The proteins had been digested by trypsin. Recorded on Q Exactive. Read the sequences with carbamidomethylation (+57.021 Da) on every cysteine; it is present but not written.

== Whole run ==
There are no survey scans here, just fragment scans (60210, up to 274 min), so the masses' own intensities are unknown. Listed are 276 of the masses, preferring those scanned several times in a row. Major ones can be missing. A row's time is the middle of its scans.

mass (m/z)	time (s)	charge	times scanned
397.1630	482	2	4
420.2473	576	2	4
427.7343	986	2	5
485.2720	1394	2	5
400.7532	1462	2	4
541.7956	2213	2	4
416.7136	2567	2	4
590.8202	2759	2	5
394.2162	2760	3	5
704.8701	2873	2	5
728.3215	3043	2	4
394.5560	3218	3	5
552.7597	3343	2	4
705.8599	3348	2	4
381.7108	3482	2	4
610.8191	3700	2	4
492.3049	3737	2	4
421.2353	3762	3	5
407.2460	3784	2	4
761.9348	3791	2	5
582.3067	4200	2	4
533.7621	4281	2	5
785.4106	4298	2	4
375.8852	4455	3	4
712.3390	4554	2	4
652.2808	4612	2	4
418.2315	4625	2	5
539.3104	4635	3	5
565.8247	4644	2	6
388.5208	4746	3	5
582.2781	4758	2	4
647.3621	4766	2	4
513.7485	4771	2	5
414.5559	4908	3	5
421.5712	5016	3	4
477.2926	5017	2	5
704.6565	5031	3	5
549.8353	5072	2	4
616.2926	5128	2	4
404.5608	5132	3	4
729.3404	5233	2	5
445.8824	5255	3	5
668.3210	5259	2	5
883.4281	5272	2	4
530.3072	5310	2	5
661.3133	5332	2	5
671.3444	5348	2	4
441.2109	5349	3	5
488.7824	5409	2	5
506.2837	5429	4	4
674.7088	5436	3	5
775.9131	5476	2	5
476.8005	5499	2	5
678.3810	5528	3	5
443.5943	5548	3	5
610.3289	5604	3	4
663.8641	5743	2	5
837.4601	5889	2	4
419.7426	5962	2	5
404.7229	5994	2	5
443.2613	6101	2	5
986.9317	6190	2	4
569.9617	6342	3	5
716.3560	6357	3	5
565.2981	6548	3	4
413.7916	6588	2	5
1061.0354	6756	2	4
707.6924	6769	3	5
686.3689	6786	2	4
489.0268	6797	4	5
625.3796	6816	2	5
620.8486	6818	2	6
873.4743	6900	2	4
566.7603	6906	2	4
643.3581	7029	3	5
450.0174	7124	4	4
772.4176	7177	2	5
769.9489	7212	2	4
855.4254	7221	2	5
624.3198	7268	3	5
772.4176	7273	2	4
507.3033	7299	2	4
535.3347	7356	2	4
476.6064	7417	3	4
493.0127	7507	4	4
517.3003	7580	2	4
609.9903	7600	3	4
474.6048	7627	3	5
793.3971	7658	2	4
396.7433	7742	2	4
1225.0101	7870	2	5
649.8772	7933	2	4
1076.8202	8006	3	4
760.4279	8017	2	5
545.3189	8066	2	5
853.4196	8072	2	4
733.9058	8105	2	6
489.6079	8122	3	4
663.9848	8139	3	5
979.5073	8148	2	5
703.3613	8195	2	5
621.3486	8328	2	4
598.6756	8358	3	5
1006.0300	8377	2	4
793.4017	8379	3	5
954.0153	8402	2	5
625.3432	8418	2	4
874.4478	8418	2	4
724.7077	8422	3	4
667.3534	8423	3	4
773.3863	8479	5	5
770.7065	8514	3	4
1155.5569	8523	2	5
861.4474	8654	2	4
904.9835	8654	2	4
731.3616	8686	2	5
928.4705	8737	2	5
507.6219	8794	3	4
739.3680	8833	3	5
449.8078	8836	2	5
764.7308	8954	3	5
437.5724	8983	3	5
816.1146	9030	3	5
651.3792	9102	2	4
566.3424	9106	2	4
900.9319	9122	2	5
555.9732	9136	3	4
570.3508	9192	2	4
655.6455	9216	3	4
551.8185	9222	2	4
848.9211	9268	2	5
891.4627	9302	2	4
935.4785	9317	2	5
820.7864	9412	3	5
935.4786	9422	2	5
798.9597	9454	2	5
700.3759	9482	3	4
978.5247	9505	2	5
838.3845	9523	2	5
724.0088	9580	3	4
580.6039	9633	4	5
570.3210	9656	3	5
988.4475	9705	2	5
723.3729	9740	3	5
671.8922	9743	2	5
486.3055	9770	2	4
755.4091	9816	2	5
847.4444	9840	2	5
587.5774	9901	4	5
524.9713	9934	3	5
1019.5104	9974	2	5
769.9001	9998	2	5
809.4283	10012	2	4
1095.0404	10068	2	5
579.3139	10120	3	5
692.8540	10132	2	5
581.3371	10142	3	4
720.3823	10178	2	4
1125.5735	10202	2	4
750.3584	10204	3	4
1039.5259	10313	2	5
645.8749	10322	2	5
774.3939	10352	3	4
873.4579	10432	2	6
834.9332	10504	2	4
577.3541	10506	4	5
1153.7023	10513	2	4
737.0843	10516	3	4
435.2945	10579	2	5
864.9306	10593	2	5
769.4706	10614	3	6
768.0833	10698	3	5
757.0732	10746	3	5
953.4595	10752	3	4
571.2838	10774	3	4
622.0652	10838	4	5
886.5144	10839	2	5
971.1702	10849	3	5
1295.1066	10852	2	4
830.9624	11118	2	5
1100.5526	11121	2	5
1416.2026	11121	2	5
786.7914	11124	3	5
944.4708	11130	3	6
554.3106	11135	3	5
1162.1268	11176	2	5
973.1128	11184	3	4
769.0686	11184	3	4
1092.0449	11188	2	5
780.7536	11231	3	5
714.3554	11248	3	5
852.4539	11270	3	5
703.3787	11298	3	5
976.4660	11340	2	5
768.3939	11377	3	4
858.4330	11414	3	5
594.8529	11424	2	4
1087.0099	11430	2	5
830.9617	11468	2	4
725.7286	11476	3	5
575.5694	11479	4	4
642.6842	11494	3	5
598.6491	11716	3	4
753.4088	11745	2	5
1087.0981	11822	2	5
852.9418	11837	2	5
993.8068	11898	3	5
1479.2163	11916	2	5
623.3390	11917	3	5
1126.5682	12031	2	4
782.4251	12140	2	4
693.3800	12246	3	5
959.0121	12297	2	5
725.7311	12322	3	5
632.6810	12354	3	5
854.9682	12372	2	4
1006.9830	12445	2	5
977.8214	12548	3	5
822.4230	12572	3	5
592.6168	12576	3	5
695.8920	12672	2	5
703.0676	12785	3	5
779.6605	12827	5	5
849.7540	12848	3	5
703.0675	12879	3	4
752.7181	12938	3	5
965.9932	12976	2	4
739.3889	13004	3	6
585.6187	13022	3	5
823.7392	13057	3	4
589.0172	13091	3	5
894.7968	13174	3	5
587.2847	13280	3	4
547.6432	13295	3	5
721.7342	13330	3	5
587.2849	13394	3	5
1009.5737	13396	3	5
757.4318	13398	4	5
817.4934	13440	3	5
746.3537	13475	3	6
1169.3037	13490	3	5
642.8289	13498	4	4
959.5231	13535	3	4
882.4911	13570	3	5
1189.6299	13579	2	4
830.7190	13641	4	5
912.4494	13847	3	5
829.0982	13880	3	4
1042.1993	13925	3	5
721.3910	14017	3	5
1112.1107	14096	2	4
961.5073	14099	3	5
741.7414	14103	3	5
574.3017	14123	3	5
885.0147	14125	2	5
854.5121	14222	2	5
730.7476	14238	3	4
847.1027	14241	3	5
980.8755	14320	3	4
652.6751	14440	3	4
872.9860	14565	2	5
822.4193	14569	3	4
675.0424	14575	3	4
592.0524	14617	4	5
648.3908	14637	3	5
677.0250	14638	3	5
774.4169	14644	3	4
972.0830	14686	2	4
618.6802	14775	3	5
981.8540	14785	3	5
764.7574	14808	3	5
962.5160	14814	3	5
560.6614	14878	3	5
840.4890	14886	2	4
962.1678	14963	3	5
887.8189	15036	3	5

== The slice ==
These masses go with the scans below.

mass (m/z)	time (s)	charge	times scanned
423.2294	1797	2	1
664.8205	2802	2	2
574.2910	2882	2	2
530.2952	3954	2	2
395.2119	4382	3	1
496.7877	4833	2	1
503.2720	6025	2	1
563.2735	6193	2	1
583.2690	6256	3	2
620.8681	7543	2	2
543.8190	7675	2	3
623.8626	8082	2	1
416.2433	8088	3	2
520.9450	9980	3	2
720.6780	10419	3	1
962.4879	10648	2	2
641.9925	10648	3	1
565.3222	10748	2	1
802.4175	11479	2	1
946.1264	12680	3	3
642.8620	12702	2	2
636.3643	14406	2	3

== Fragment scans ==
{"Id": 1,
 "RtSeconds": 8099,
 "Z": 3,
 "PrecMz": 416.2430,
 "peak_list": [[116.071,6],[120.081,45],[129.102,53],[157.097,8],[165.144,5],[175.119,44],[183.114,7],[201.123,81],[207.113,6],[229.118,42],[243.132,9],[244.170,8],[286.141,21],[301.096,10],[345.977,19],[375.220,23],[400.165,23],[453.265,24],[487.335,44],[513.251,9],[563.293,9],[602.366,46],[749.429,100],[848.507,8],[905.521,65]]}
Possible identities:
1. IDIGVFDALKR (confident)
What each peak is: 120.081 is imm(F) | 129.102 is int. GV-CO | 157.097 is int. GV | 175.119 is y1 | 201.123 is a2 | 229.118 is b2 | 244.170 is y4++ | 286.141 is int. DIG | 375.220 is y6++ | 453.265 is y8++ | 487.335 is y4 | 602.366 is y5 | 749.429 is y6 | 848.507 is y7 | 905.521 is y8

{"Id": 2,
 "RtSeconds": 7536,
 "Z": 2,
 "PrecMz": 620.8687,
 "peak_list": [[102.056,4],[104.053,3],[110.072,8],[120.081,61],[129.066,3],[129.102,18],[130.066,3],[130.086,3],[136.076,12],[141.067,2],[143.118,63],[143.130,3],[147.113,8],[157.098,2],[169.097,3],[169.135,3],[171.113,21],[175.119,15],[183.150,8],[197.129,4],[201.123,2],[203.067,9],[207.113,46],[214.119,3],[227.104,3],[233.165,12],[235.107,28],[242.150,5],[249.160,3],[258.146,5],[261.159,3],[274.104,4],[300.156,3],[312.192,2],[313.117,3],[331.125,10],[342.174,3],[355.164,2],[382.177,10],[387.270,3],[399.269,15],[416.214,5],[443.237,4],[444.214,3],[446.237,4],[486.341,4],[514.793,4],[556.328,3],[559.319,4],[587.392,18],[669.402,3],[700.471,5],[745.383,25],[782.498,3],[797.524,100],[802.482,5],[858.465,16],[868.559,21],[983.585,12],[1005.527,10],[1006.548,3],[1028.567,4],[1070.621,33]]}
Possible identities:
1. GISDAPITLVVR (confident)
What each peak is: 143.118 is a2 | 169.097 is int. AP | 171.113 is b2 | 175.119 is y1 | 201.123 is int. IS | 203.067 is int. SD | 258.146 is b3 | 274.104 is int. SDA | 312.192 is int. PIT | 355.164 is b4-H2O | 399.269 is y7++ | 416.214 is a5 | 444.214 is b5 | 486.341 is y4 | 587.392 is y5 | 700.471 is y6 | 797.524 is y7 | 868.559 is y8 | 983.585 is y9 | 1070.621 is y10

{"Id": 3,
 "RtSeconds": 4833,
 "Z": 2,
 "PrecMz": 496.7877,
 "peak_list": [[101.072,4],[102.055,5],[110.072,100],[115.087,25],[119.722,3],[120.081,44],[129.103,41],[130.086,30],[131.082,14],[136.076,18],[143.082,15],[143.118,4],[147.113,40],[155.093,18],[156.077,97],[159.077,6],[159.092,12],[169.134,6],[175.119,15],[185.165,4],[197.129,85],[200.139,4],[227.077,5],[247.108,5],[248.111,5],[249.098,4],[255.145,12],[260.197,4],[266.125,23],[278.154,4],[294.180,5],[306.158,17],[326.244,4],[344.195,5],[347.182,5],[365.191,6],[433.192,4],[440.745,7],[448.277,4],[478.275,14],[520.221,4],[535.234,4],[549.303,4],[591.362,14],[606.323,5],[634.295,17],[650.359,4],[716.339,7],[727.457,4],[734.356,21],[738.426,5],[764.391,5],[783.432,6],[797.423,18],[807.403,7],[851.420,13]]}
Possible identities: unidentified

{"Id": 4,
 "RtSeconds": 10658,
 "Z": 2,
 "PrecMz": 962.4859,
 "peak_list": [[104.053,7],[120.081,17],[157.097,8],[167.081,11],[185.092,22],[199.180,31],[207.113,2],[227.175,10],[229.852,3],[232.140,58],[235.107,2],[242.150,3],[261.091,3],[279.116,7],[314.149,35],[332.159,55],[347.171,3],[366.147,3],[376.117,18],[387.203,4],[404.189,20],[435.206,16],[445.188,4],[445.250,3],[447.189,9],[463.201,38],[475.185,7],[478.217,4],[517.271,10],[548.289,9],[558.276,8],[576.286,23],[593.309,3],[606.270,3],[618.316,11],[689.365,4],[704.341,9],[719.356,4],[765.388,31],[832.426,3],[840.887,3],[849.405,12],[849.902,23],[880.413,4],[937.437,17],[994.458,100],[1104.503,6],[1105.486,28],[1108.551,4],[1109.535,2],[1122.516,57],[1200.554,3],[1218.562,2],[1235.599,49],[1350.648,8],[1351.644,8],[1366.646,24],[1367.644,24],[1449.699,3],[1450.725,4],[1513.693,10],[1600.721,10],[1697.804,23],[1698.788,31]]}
Possible identities:
1. IIPSFMIQGGDFTLGDGR (confident)
What each peak is: 104.053 is imm(M) | 120.081 is imm(F) | 157.097 is int. PS-CO | 167.081 is int. PS-H2O | 185.092 is int. PS | 199.180 is a2 | 207.113 is int. SF-CO | 227.175 is b2 | 232.140 is y2 | 235.107 is int. SF | 242.150 is int. IQ | 279.116 is int. FM | 314.149 is int. PSF-H2O | 332.159 is int. PSF | 347.171 is y3 | 366.147 is int. SFM | 404.189 is y4 | 463.201 is int. PSFM | 517.271 is y5 | 576.286 is int. PSFMI | 618.316 is y6 | 689.365 is b6 | 704.341 is int. PSFMIQ | 765.388 is y7 | 840.887 is y16-NH3++ | 849.405 is y16++ | 849.902 is y16++ M+1 | 880.413 is y8 | 937.437 is y9 | 994.458 is y10 | 1104.503 is y11-H2O | 1105.486 is y11-NH3 | 1122.516 is y11 | 1218.562 is y12-NH3 | 1235.599 is y12 | 1366.646 is y13 | 1367.644 is y13 M+1 | 1513.693 is y14 | 1697.804 is y16

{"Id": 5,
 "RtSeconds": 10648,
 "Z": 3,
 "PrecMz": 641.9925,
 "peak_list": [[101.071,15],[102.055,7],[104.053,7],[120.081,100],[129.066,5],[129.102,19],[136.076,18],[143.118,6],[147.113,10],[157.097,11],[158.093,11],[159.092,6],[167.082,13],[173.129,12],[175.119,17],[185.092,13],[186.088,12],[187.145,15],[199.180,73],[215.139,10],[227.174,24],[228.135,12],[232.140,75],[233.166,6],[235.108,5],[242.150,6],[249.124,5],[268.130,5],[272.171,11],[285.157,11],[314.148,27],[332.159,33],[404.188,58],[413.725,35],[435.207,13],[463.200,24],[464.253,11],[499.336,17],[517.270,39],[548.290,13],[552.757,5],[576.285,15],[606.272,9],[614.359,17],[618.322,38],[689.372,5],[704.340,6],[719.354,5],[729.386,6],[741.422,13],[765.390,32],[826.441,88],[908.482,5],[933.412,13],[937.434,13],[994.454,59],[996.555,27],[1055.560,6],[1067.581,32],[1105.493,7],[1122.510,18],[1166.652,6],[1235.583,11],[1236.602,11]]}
Same neutral mass as scan 4, at another charge and at about the same time. Recurring here: scan 4's y4, y5, y6, y7, y9, y10, y11 and y12.
Possible identities:
1. IIPSFMIQGGDFTLGDGR (confident)
What each peak is: 101.071 is imm(Q) | 104.053 is imm(M) | 120.081 is imm(F) | 157.097 is int. PS-CO | 158.093 is y1-NH3 | 167.082 is int. PS-H2O | 175.119 is y1 | 185.092 is int. PS | 187.145 is int. TL-CO | 199.180 is a2 | 215.139 is int. TL | 227.174 is b2 | 232.140 is y2 | 235.108 is int. SF | 242.150 is int. IQ | 249.124 is int. FT | 314.148 is int. PSF-H2O | 332.159 is int. PSF | 404.188 is y4 | 463.200 is int. PSFM | 517.270 is y5 | 552.757 is y11-H2O++ | 576.285 is int. PSFMI | 618.322 is y6 | 689.372 is b6 | 704.340 is int. PSFMIQ | 765.390 is y7 | 937.434 is y9 | 994.454 is y10 | 1105.493 is y11-NH3 | 1122.510 is y11 | 1235.583 is y12
Apparently also in the isolation window: QGVLTLFVAGLPDDVKPR (3+), giving 186.088 is b2 | 272.171 is y2 | 285.157 is b3 | 499.336 is y4 | 614.359 is y5 | 729.386 is y6 | 826.441 is y7 | 1067.581 is y10 | 1166.652 is y11

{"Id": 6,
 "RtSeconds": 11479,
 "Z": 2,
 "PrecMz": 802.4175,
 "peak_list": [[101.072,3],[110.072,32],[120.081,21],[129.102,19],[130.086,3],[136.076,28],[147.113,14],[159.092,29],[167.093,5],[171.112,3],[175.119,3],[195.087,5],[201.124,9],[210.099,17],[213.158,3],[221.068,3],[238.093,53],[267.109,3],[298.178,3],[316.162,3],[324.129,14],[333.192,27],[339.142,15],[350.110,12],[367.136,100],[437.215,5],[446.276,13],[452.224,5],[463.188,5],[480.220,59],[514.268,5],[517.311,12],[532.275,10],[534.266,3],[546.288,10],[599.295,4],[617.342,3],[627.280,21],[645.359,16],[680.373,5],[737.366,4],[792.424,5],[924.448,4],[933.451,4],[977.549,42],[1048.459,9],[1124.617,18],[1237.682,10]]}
Possible identities:
1. (+43.01)-GHELFPTVYALWK (fairly confident)
What each peak is: 110.072 is imm(H) | 120.081 is imm(F) | 129.102 is y1-H2O | 130.086 is y1-NH3 | 136.076 is imm(Y) | 147.113 is y1 | 159.092 is imm(W) | 201.124 is int. TV | 210.099 is a2 | 238.093 is b2 | 267.109 is int. HE | 298.178 is int. PTV | 316.162 is y2-NH3 | 333.192 is y2 | 339.142 is a3 | 367.136 is b3 | 446.276 is y3 | 452.224 is a4 | 480.220 is b4 | 517.311 is y4 | 532.275 is int. PTVYA | 599.295 is a5 | 627.280 is b5 | 645.359 is int. PTVYAL | 680.373 is y5 | 924.448 is b8 | 977.549 is y8 | 1124.617 is y9 | 1237.682 is y10

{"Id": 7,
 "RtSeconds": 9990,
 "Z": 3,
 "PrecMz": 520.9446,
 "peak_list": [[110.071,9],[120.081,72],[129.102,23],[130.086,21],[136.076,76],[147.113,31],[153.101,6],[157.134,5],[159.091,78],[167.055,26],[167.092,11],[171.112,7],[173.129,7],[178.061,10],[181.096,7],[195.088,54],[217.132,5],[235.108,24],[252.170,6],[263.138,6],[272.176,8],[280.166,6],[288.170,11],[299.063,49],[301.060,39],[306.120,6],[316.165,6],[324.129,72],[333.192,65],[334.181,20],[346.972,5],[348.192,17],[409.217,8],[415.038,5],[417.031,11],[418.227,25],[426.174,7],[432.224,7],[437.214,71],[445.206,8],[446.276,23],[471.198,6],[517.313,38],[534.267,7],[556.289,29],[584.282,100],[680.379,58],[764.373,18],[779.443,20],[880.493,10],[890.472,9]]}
Compared with scan 6, this peptide measures about 43.01 Da lighter. The peaks in common include that scan's y1, y2, y3, y4 and y5. Moved by the same mass: that scan's b2 to 195.088, b3 to 324.129, b4 to 437.214, b5 to 584.282.
Possible identities:
1. GHELFPTVYALWK (confident)
What each peak is: 110.071 is imm(H) | 120.081 is imm(F) | 129.102 is y1-H2O | 130.086 is y1-NH3 | 136.076 is imm(Y) | 147.113 is y1 | 159.091 is imm(W) | 167.092 is a2 | 195.088 is b2 | 235.108 is int. YA | 263.138 is int. VY | 306.120 is b3-H2O | 316.165 is y2-NH3 | 324.129 is b3 | 333.192 is y2 | 348.192 is int. YAL | 409.217 is a4 | 432.224 is b8-H2O++ | 437.214 is b4 | 446.276 is y3 | 517.313 is y4 | 534.267 is int. YALW | 556.289 is a5 | 584.282 is b5 | 680.379 is y5 | 764.373 is b7-H2O | 779.443 is y6 | 880.493 is y7

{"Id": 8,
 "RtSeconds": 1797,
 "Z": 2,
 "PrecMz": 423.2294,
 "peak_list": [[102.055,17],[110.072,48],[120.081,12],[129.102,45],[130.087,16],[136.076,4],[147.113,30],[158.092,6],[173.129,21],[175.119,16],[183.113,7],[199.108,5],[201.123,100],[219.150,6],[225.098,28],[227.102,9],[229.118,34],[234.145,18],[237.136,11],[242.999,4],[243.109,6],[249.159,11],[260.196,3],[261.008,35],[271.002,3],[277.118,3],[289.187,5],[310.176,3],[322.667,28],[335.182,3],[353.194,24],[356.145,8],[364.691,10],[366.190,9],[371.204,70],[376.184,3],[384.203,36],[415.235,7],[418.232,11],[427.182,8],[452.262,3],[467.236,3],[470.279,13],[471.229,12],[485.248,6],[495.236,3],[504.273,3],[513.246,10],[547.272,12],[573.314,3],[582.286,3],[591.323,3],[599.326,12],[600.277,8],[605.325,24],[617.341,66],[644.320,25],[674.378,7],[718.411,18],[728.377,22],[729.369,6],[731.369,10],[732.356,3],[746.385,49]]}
Possible identities:
1. VEFVHSK (confident)
What each peak is: 102.055 is imm(E) | 110.072 is imm(H) | 120.081 is imm(F) | 129.102 is y1-H2O | 130.087 is y1-NH3 | 147.113 is y1 | 201.123 is a2 | 225.098 is int. HS | 229.118 is b2 | 234.145 is y2 | 237.136 is int. VH | 277.118 is int. EF | 353.194 is y3-H2O | 364.691 is y6-H2O++ | 371.204 is y3 | 376.184 is b3 | 384.203 is int. FVH | 452.262 is y4-H2O | 513.246 is int. EFVH | 599.326 is y5-H2O | 617.341 is y5 | 728.377 is y6-H2O | 746.385 is y6

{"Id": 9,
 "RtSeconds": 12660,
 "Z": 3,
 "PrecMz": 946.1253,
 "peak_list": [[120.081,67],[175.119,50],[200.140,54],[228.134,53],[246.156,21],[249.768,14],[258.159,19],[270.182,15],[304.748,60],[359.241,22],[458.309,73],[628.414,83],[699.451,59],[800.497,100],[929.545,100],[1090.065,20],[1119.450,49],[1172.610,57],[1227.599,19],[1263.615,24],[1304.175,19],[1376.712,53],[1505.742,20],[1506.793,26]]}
Possible identities:
1. WVDGSTNTEELVEGFDQETAAVVLAR (fairly confident)
What each peak is: 120.081 is imm(F) | 175.119 is y1 | 246.156 is y2 | 258.159 is a2 | 270.182 is int. AVV | 359.241 is y3 | 458.309 is y4 | 628.414 is y6 | 699.451 is y7 | 800.497 is y8 | 929.545 is y9 | 1119.450 is b10 | 1172.610 is y11 | 1376.712 is y13 | 1505.742 is y14

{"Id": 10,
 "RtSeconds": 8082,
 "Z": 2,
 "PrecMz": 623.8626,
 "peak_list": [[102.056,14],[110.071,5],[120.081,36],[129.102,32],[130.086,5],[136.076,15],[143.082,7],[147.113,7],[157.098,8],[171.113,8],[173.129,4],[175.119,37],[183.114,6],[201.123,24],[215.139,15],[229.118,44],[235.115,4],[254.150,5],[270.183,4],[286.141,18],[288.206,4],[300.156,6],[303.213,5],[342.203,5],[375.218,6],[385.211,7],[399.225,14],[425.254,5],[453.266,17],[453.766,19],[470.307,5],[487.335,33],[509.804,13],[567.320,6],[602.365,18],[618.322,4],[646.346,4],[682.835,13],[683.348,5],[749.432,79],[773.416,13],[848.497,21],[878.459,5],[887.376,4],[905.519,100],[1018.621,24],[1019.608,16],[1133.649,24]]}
The same neutral mass as scan 1, at another charge and at about the same time. The peaks in common include scan 1's y1, y4, y5, y6, y6++, y7, y8 and y8++.
Possible identities:
1. IDIGVFDALKR (confident)
What each peak is: 120.081 is imm(F) | 129.102 is int. GV-CO | 157.098 is int. GV | 171.113 is int. IG | 175.119 is y1 | 201.123 is a2 | 229.118 is b2 | 270.183 is int. IGV | 286.141 is int. DIG | 300.156 is int. DAL | 303.213 is y2 | 342.203 is b3 | 375.218 is y6++ | 385.211 is int. DIGV | 399.225 is b4 | 453.266 is y8++ | 453.766 is y8++ M+1 | 470.307 is y4-NH3 | 487.335 is y4 | 509.804 is y9++ | 567.320 is y10++ | 602.365 is y5 | 749.432 is y6 | 848.497 is y7 | 905.519 is y8 | 1018.621 is y9 | 1133.649 is y10

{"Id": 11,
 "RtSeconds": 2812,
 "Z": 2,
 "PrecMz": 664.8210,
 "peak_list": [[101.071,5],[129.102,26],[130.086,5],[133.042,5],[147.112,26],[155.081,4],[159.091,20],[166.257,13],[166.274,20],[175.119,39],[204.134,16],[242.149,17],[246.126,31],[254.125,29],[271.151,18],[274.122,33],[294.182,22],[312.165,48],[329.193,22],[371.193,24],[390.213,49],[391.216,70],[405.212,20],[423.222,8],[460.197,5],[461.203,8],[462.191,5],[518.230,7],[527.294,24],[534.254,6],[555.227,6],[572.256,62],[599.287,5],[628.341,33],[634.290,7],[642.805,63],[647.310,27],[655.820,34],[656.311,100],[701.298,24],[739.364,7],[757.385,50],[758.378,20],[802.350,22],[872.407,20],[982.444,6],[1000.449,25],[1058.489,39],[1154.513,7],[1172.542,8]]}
Possible identities:
1. NRWDETPTPGR (confident)
What each peak is: 155.081 is int. PG | 159.091 is imm(W) | 175.119 is y1 | 254.125 is b2-NH3 | 271.151 is b2 | 312.165 is y3-NH3 | 329.193 is y3 | 527.294 is y5 | 555.227 is b4-NH3 | 572.256 is b4 | 599.287 is y10-NH3++ | 628.341 is y6 | 655.820 is prec-H2O++ | 656.311 is prec-NH3++ | 701.298 is b5 | 757.385 is y7 | 802.350 is b6 | 872.407 is y8 | 982.444 is b8-H2O | 1000.449 is b8 | 1058.489 is y9 | 1154.513 is b10

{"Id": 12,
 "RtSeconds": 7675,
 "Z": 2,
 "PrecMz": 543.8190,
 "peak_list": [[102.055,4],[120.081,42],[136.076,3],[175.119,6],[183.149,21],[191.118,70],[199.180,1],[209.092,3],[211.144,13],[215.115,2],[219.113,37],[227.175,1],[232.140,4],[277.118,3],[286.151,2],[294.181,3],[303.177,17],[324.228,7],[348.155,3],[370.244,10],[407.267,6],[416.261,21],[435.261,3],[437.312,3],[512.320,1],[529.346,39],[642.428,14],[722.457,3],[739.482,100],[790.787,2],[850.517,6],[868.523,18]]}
Possible identities:
1. AFEPILLAGR (confident)
What each peak is: 102.055 is imm(E) | 120.081 is imm(F) | 175.119 is y1 | 183.149 is int. PI-CO | 191.118 is a2 | 199.180 is int. IL-CO | 211.144 is int. PI | 215.115 is y2-NH3 | 219.113 is b2 | 227.175 is int. IL | 232.140 is y2 | 277.118 is int. FE | 286.151 is y3-NH3 | 303.177 is y3 | 324.228 is int. PIL | 348.155 is b3 | 370.244 is y7++ | 416.261 is y4 | 437.312 is int. PILL | 512.320 is y5-NH3 | 529.346 is y5 | 642.428 is y6 | 722.457 is y7-NH3 | 739.482 is y7 | 850.517 is y8-H2O | 868.523 is y8

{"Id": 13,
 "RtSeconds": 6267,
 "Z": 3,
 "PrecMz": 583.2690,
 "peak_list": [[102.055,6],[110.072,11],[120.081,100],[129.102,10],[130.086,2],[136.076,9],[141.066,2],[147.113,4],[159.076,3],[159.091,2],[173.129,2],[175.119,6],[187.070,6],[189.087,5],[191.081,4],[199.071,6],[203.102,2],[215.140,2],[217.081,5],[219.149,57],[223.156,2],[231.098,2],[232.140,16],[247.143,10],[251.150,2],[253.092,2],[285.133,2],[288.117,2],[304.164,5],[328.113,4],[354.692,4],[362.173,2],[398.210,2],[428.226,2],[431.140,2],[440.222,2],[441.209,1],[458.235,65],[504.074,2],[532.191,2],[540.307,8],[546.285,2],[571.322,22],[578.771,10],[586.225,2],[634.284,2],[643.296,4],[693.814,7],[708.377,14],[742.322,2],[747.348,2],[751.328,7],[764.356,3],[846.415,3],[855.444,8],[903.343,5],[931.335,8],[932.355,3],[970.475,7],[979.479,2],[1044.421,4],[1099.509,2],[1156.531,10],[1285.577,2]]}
Possible identities: not identified

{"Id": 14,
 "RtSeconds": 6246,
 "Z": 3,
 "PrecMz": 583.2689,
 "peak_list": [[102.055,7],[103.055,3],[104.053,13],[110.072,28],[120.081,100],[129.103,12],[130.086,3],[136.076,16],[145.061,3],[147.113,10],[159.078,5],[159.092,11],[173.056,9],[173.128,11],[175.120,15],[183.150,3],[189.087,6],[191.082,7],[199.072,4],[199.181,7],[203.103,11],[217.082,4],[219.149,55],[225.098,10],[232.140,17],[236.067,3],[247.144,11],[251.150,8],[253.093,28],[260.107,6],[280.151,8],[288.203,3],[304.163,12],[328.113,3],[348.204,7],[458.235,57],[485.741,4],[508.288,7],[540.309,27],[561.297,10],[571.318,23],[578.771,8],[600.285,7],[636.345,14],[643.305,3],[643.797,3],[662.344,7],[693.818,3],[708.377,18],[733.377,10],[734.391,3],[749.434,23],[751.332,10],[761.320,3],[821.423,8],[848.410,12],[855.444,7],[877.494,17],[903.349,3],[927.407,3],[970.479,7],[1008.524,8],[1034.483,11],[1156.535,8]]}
Possible identities: not identified

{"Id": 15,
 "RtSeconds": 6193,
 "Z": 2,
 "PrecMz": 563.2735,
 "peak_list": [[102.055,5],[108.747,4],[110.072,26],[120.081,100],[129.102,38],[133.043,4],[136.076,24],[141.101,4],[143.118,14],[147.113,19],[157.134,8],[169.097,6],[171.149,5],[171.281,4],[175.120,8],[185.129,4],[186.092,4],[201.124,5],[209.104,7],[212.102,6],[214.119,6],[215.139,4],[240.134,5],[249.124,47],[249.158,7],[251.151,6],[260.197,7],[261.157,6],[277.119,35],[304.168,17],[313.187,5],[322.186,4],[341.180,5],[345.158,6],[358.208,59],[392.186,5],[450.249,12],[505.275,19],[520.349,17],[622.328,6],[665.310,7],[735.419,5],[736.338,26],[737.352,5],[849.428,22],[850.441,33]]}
Possible identities:
1. FEIACFPNK (confident)
What each peak is: 102.055 is imm(E) | 120.081 is imm(F) | 129.102 is y1-H2O | 133.043 is imm(C(cam)) | 147.113 is y1 | 157.134 is int. IA-CO | 185.129 is int. IA | 212.102 is int. PN | 249.124 is a2 | 261.157 is y2 | 277.119 is b2 | 341.180 is y3-NH3 | 345.158 is int. IAC | 358.208 is y3 | 505.275 is y4 | 665.310 is y5 | 736.338 is y6 | 849.428 is y7

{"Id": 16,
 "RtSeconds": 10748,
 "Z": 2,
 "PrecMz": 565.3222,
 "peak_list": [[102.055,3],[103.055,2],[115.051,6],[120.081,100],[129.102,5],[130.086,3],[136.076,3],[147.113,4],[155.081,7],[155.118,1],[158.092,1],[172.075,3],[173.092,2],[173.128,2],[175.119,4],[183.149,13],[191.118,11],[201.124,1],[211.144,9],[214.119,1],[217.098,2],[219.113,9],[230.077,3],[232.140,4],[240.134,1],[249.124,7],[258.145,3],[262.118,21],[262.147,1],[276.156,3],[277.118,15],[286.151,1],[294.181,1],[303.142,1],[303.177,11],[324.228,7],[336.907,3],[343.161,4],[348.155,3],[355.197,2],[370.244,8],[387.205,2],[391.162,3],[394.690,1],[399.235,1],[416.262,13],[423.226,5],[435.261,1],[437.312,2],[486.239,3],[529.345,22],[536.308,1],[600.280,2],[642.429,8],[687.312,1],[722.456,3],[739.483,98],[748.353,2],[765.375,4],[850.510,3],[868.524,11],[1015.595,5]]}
Compared with scan 12, the neutral mass is about 43.01 Da heavier. The peaks in common include that scan's y2, y3, y4, y5, y6, y7, y7++ and y8. Shifted by that mass: scan 12's b2 to 262.118, b3 to 391.162.
Possible identities:
1. (+43.01)-AFEPILLAGR (fairly confident)
What each peak is: 102.055 is imm(E) | 115.051 is b1 | 120.081 is imm(F) | 158.092 is y1-NH3 | 175.119 is y1 | 183.149 is int. PI-CO | 211.144 is int. PI | 232.140 is y2 | 249.124 is int. FE-CO | 262.118 is b2 | 277.118 is int. FE | 286.151 is y3-NH3 | 303.177 is y3 | 324.228 is int. PIL | 370.244 is y7++ | 391.162 is b3 | 399.235 is y4-NH3 | 416.262 is y4 | 437.312 is int. PILL | 529.345 is y5 | 642.429 is y6 | 722.456 is y7-NH3 | 739.483 is y7 | 850.510 is y8-H2O | 868.524 is y8 | 1015.595 is y9

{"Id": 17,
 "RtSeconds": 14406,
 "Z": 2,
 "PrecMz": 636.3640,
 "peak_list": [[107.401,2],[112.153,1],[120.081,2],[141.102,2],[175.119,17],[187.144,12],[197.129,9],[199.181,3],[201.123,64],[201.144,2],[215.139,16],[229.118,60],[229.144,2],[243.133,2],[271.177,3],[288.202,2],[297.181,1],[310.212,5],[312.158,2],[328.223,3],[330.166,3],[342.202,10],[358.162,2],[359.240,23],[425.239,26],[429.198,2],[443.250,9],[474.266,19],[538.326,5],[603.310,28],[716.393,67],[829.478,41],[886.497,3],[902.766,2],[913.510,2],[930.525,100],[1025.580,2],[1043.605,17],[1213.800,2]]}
Possible identities:
1. DLITILEDAIR (confident)
What each peak is: 175.119 is y1 | 187.144 is int. IT-CO | 197.129 is int. IT-H2O | 201.123 is a2 | 215.139 is int. IT | 229.118 is b2 | 243.133 is int. LE | 271.177 is y2-NH3 | 288.202 is y2 | 310.212 is int. LIT-H2O | 328.223 is int. LIT | 342.202 is b3 | 358.162 is int. LED | 359.240 is y3 | 425.239 is b4-H2O | 429.198 is int. LEDA | 443.250 is b4 | 474.266 is y4 | 538.326 is b5-H2O | 603.310 is y5 | 716.393 is y6 | 829.478 is y7 | 930.525 is y8 | 1043.605 is y9

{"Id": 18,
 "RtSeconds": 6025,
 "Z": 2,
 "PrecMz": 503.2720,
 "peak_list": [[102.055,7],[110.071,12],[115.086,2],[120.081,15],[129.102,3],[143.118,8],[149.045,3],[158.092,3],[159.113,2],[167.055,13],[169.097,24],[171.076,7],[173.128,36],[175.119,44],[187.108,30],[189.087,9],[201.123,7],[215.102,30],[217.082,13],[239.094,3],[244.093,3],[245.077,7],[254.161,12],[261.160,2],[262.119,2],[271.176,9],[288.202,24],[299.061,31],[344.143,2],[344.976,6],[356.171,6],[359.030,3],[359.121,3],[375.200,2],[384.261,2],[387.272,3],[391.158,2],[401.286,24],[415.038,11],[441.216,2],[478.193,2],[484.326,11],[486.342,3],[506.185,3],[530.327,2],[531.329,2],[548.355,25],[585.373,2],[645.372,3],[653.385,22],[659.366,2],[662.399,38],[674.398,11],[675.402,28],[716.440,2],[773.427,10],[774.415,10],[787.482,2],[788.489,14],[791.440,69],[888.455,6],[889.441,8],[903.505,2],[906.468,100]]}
Possible identities:
1. VDENFLLR (confident)
What each peak is: 102.055 is imm(E) | 120.081 is imm(F) | 158.092 is y1-NH3 | 175.119 is y1 | 187.108 is a2 | 215.102 is b2 | 244.093 is int. EN | 245.077 is int. DE | 261.160 is int. FL | 262.119 is int. NF | 271.176 is y2-NH3 | 288.202 is y2 | 344.143 is b3 | 359.121 is int. DEN | 375.200 is int. NFL | 384.261 is y3-NH3 | 391.158 is int. ENF | 401.286 is y3 | 506.185 is int. DENF | 531.329 is y4-NH3 | 548.355 is y4 | 645.372 is y5-NH3 | 662.399 is y5 | 773.427 is y6-H2O | 774.415 is y6-NH3 | 791.440 is y6 | 888.455 is y7-H2O | 889.441 is y7-NH3 | 906.468 is y7
Apparently also in the isolation window: TDIGMVVIR (2+), giving 217.082 is b2 | 387.272 is y3 | 486.342 is y4 | 674.398 is y6 | 787.482 is y7

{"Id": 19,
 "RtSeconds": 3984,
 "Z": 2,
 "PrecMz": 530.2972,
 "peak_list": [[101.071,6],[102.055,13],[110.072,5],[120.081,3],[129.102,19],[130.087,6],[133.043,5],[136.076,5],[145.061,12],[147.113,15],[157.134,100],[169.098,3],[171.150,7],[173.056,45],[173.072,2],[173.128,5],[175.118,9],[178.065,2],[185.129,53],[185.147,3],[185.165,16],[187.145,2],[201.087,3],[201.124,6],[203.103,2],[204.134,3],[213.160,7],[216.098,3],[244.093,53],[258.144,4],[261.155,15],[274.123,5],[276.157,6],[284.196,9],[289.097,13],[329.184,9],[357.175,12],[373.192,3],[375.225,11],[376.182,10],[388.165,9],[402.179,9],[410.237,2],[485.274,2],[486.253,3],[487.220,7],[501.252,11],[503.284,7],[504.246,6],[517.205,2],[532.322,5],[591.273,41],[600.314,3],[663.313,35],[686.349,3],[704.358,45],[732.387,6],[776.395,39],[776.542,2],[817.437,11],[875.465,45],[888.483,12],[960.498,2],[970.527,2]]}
Possible identities:
1. AIVLCQVEK (confident)
What each peak is: 101.071 is imm(Q) | 102.055 is imm(E) | 129.102 is y1-H2O | 130.087 is y1-NH3 | 133.043 is imm(C(cam)) | 147.113 is y1 | 157.134 is a2 | 185.129 is b2 | 185.165 is int. IV-CO | 213.160 is int. IV | 258.144 is y2-H2O | 274.123 is int. LC | 276.157 is y2 | 284.196 is b3 | 289.097 is int. CQ | 357.175 is int. QVE | 373.192 is int. VLC | 375.225 is y3 | 388.165 is int. CQV | 402.179 is int. LCQ | 485.274 is y4-H2O | 486.253 is y4-NH3 | 501.252 is int. VLCQ | 503.284 is y4 | 517.205 is int. CQVE | 663.313 is y5 | 776.395 is y6 | 875.465 is y7 | 970.527 is y8-H2O

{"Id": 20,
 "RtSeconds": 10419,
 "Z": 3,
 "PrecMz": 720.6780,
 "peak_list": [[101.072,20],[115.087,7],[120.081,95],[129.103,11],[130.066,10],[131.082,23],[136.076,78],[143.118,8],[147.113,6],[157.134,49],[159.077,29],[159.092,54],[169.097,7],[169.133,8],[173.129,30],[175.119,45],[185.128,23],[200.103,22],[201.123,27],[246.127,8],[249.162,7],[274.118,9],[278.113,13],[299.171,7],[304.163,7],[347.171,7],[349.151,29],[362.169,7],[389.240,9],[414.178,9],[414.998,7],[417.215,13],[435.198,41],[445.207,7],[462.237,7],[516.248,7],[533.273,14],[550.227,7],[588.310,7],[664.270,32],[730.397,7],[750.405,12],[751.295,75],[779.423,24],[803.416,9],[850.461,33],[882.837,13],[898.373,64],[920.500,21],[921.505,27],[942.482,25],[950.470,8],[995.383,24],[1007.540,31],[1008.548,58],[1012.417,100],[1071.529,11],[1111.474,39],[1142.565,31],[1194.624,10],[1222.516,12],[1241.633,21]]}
Possible identities:
1. ALYNALGFAQVNFSNDMER (confident)
What each peak is: 101.072 is imm(Q) | 120.081 is imm(F) | 136.076 is imm(Y) | 157.134 is a2 | 175.119 is y1 | 185.128 is b2 | 200.103 is int. AQ | 278.113 is int. YN | 299.171 is int. NAL | 304.163 is y2 | 347.171 is int. FAQ | 349.151 is int. YNA | 435.198 is y3 | 445.207 is b4-NH3 | 462.237 is b4 | 516.248 is b5-NH3 | 533.273 is b5 | 550.227 is y4 | 664.270 is y5 | 751.295 is y6 | 850.461 is b8 | 898.373 is y7 | 995.383 is y8-NH3 | 1012.417 is y8 | 1111.474 is y9 | 1222.516 is y10-NH3

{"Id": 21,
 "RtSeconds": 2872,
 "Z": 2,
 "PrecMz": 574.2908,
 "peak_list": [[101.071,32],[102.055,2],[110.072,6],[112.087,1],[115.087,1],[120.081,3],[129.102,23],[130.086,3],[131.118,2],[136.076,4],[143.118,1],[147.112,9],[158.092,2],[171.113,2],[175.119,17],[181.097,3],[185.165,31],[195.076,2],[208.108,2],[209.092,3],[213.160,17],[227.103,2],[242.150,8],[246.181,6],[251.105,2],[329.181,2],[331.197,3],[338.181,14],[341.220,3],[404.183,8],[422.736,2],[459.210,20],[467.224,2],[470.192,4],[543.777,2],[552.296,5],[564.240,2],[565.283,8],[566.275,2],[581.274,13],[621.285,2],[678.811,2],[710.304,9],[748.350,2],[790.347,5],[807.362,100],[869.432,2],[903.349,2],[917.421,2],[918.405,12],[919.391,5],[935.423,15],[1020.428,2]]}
Possible identities:
1. VLQPENEYR (confident)
What each peak is: 101.071 is imm(Q) | 102.055 is imm(E) | 112.087 is imm(R-NH3) | 136.076 is imm(Y) | 158.092 is y1-NH3 | 175.119 is y1 | 185.165 is a2 | 209.092 is int. PE-H2O | 213.160 is b2 | 227.103 is int. PE | 242.150 is int. LQ | 338.181 is y2 | 341.220 is b3 | 404.183 is y6++ | 459.210 is y7-H2O++ | 467.224 is y3 | 564.240 is y4-NH3 | 565.283 is prec-H2O++ | 581.274 is y4 | 710.304 is y5 | 790.347 is y6-NH3 | 807.362 is y6 | 917.421 is y7-H2O | 918.405 is y7-NH3 | 935.423 is y7

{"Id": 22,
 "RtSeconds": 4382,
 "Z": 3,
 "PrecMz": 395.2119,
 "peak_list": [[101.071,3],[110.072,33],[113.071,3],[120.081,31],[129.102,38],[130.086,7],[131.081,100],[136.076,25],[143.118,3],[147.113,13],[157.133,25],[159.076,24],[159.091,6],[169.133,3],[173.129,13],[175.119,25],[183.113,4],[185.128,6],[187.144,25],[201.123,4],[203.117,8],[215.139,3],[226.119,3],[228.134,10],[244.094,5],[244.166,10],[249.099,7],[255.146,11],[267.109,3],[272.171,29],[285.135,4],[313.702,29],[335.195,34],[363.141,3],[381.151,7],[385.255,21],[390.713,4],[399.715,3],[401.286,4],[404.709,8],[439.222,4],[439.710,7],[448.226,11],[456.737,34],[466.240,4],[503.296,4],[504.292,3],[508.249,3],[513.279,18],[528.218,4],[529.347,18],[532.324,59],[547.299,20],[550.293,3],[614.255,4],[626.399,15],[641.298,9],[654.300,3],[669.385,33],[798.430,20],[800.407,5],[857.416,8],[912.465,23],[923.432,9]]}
Possible identities:
1. SAINEHFLPR (confident)
What each peak is: 110.072 is imm(H) | 120.081 is imm(F) | 131.081 is a2 | 157.133 is int. AI-CO | 159.076 is b2 | 175.119 is y1 | 185.128 is int. AI | 228.134 is int. IN | 244.094 is int. NE | 244.166 is a3 | 249.099 is int. EH-H2O | 255.146 is y2-NH3 | 267.109 is int. EH | 272.171 is y2 | 285.135 is int. HF | 335.195 is y5++ | 363.141 is int. NEH-H2O | 381.151 is int. NEH | 385.255 is y3 | 390.713 is y6-H2O++ | 399.715 is y6++ | 513.279 is y8++ | 528.218 is int. NEHF | 532.324 is y4 | 669.385 is y5 | 798.430 is y6 | 912.465 is b8

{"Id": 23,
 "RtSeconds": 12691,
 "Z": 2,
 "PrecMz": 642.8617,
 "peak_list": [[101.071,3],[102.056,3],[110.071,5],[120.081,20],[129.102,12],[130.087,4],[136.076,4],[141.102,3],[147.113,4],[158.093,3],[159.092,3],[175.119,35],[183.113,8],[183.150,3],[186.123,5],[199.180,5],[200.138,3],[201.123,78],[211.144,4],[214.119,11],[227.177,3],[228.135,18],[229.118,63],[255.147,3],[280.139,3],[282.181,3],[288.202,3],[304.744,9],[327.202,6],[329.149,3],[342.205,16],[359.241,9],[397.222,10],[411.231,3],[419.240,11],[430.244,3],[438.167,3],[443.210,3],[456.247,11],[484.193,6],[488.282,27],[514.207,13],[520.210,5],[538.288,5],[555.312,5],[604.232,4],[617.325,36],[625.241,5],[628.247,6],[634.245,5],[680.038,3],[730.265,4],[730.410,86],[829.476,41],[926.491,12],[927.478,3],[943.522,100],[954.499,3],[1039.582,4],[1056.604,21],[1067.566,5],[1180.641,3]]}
Possible identities:
1. DLINVLEEAIR (confident)
What each peak is: 102.056 is imm(E) | 158.093 is y1-NH3 | 175.119 is y1 | 186.123 is int. NV-CO | 199.180 is int. LI-CO | 200.138 is int. IN-CO | 201.123 is a2 | 214.119 is int. NV | 227.177 is int. LI | 228.135 is int. IN | 229.118 is b2 | 288.202 is y2 | 327.202 is int. INV | 342.205 is b3 | 359.241 is y3 | 443.210 is int. LEEA | 456.247 is b4 | 488.282 is y4 | 538.288 is b5-NH3 | 555.312 is b5 | 617.325 is y5 | 730.410 is y6 | 829.476 is y7 | 926.491 is b8 | 943.522 is y8 | 1039.582 is y9-NH3 | 1056.604 is y9

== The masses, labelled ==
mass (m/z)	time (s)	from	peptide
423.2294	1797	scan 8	VEFVHSK
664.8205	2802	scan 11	NRWDETPTPGR
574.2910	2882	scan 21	VLQPENEYR
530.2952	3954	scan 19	AIVLCQVEK
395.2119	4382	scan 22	SAINEHFLPR
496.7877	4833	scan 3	no label
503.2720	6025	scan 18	VDENFLLR
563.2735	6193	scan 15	FEIACFPNK
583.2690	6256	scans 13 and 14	no label
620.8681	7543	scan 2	GISDAPITLVVR
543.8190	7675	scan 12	AFEPILLAGR
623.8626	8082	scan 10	IDIGVFDALKR
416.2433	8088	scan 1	IDIGVFDALKR
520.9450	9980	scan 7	GHELFPTVYALWK
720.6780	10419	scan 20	ALYNALGFAQVNFSNDMER
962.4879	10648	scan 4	IIPSFMIQGGDFTLGDGR
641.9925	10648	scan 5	IIPSFMIQGGDFTLGDGR
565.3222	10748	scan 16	(+43.01)-AFEPILLAGR
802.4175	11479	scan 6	(+43.01)-GHELFPTVYALWK
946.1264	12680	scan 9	WVDGSTNTEELVEGFDQETAAVVLAR
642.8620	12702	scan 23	DLINVLEEAIR
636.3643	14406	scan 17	DLITILEDAIR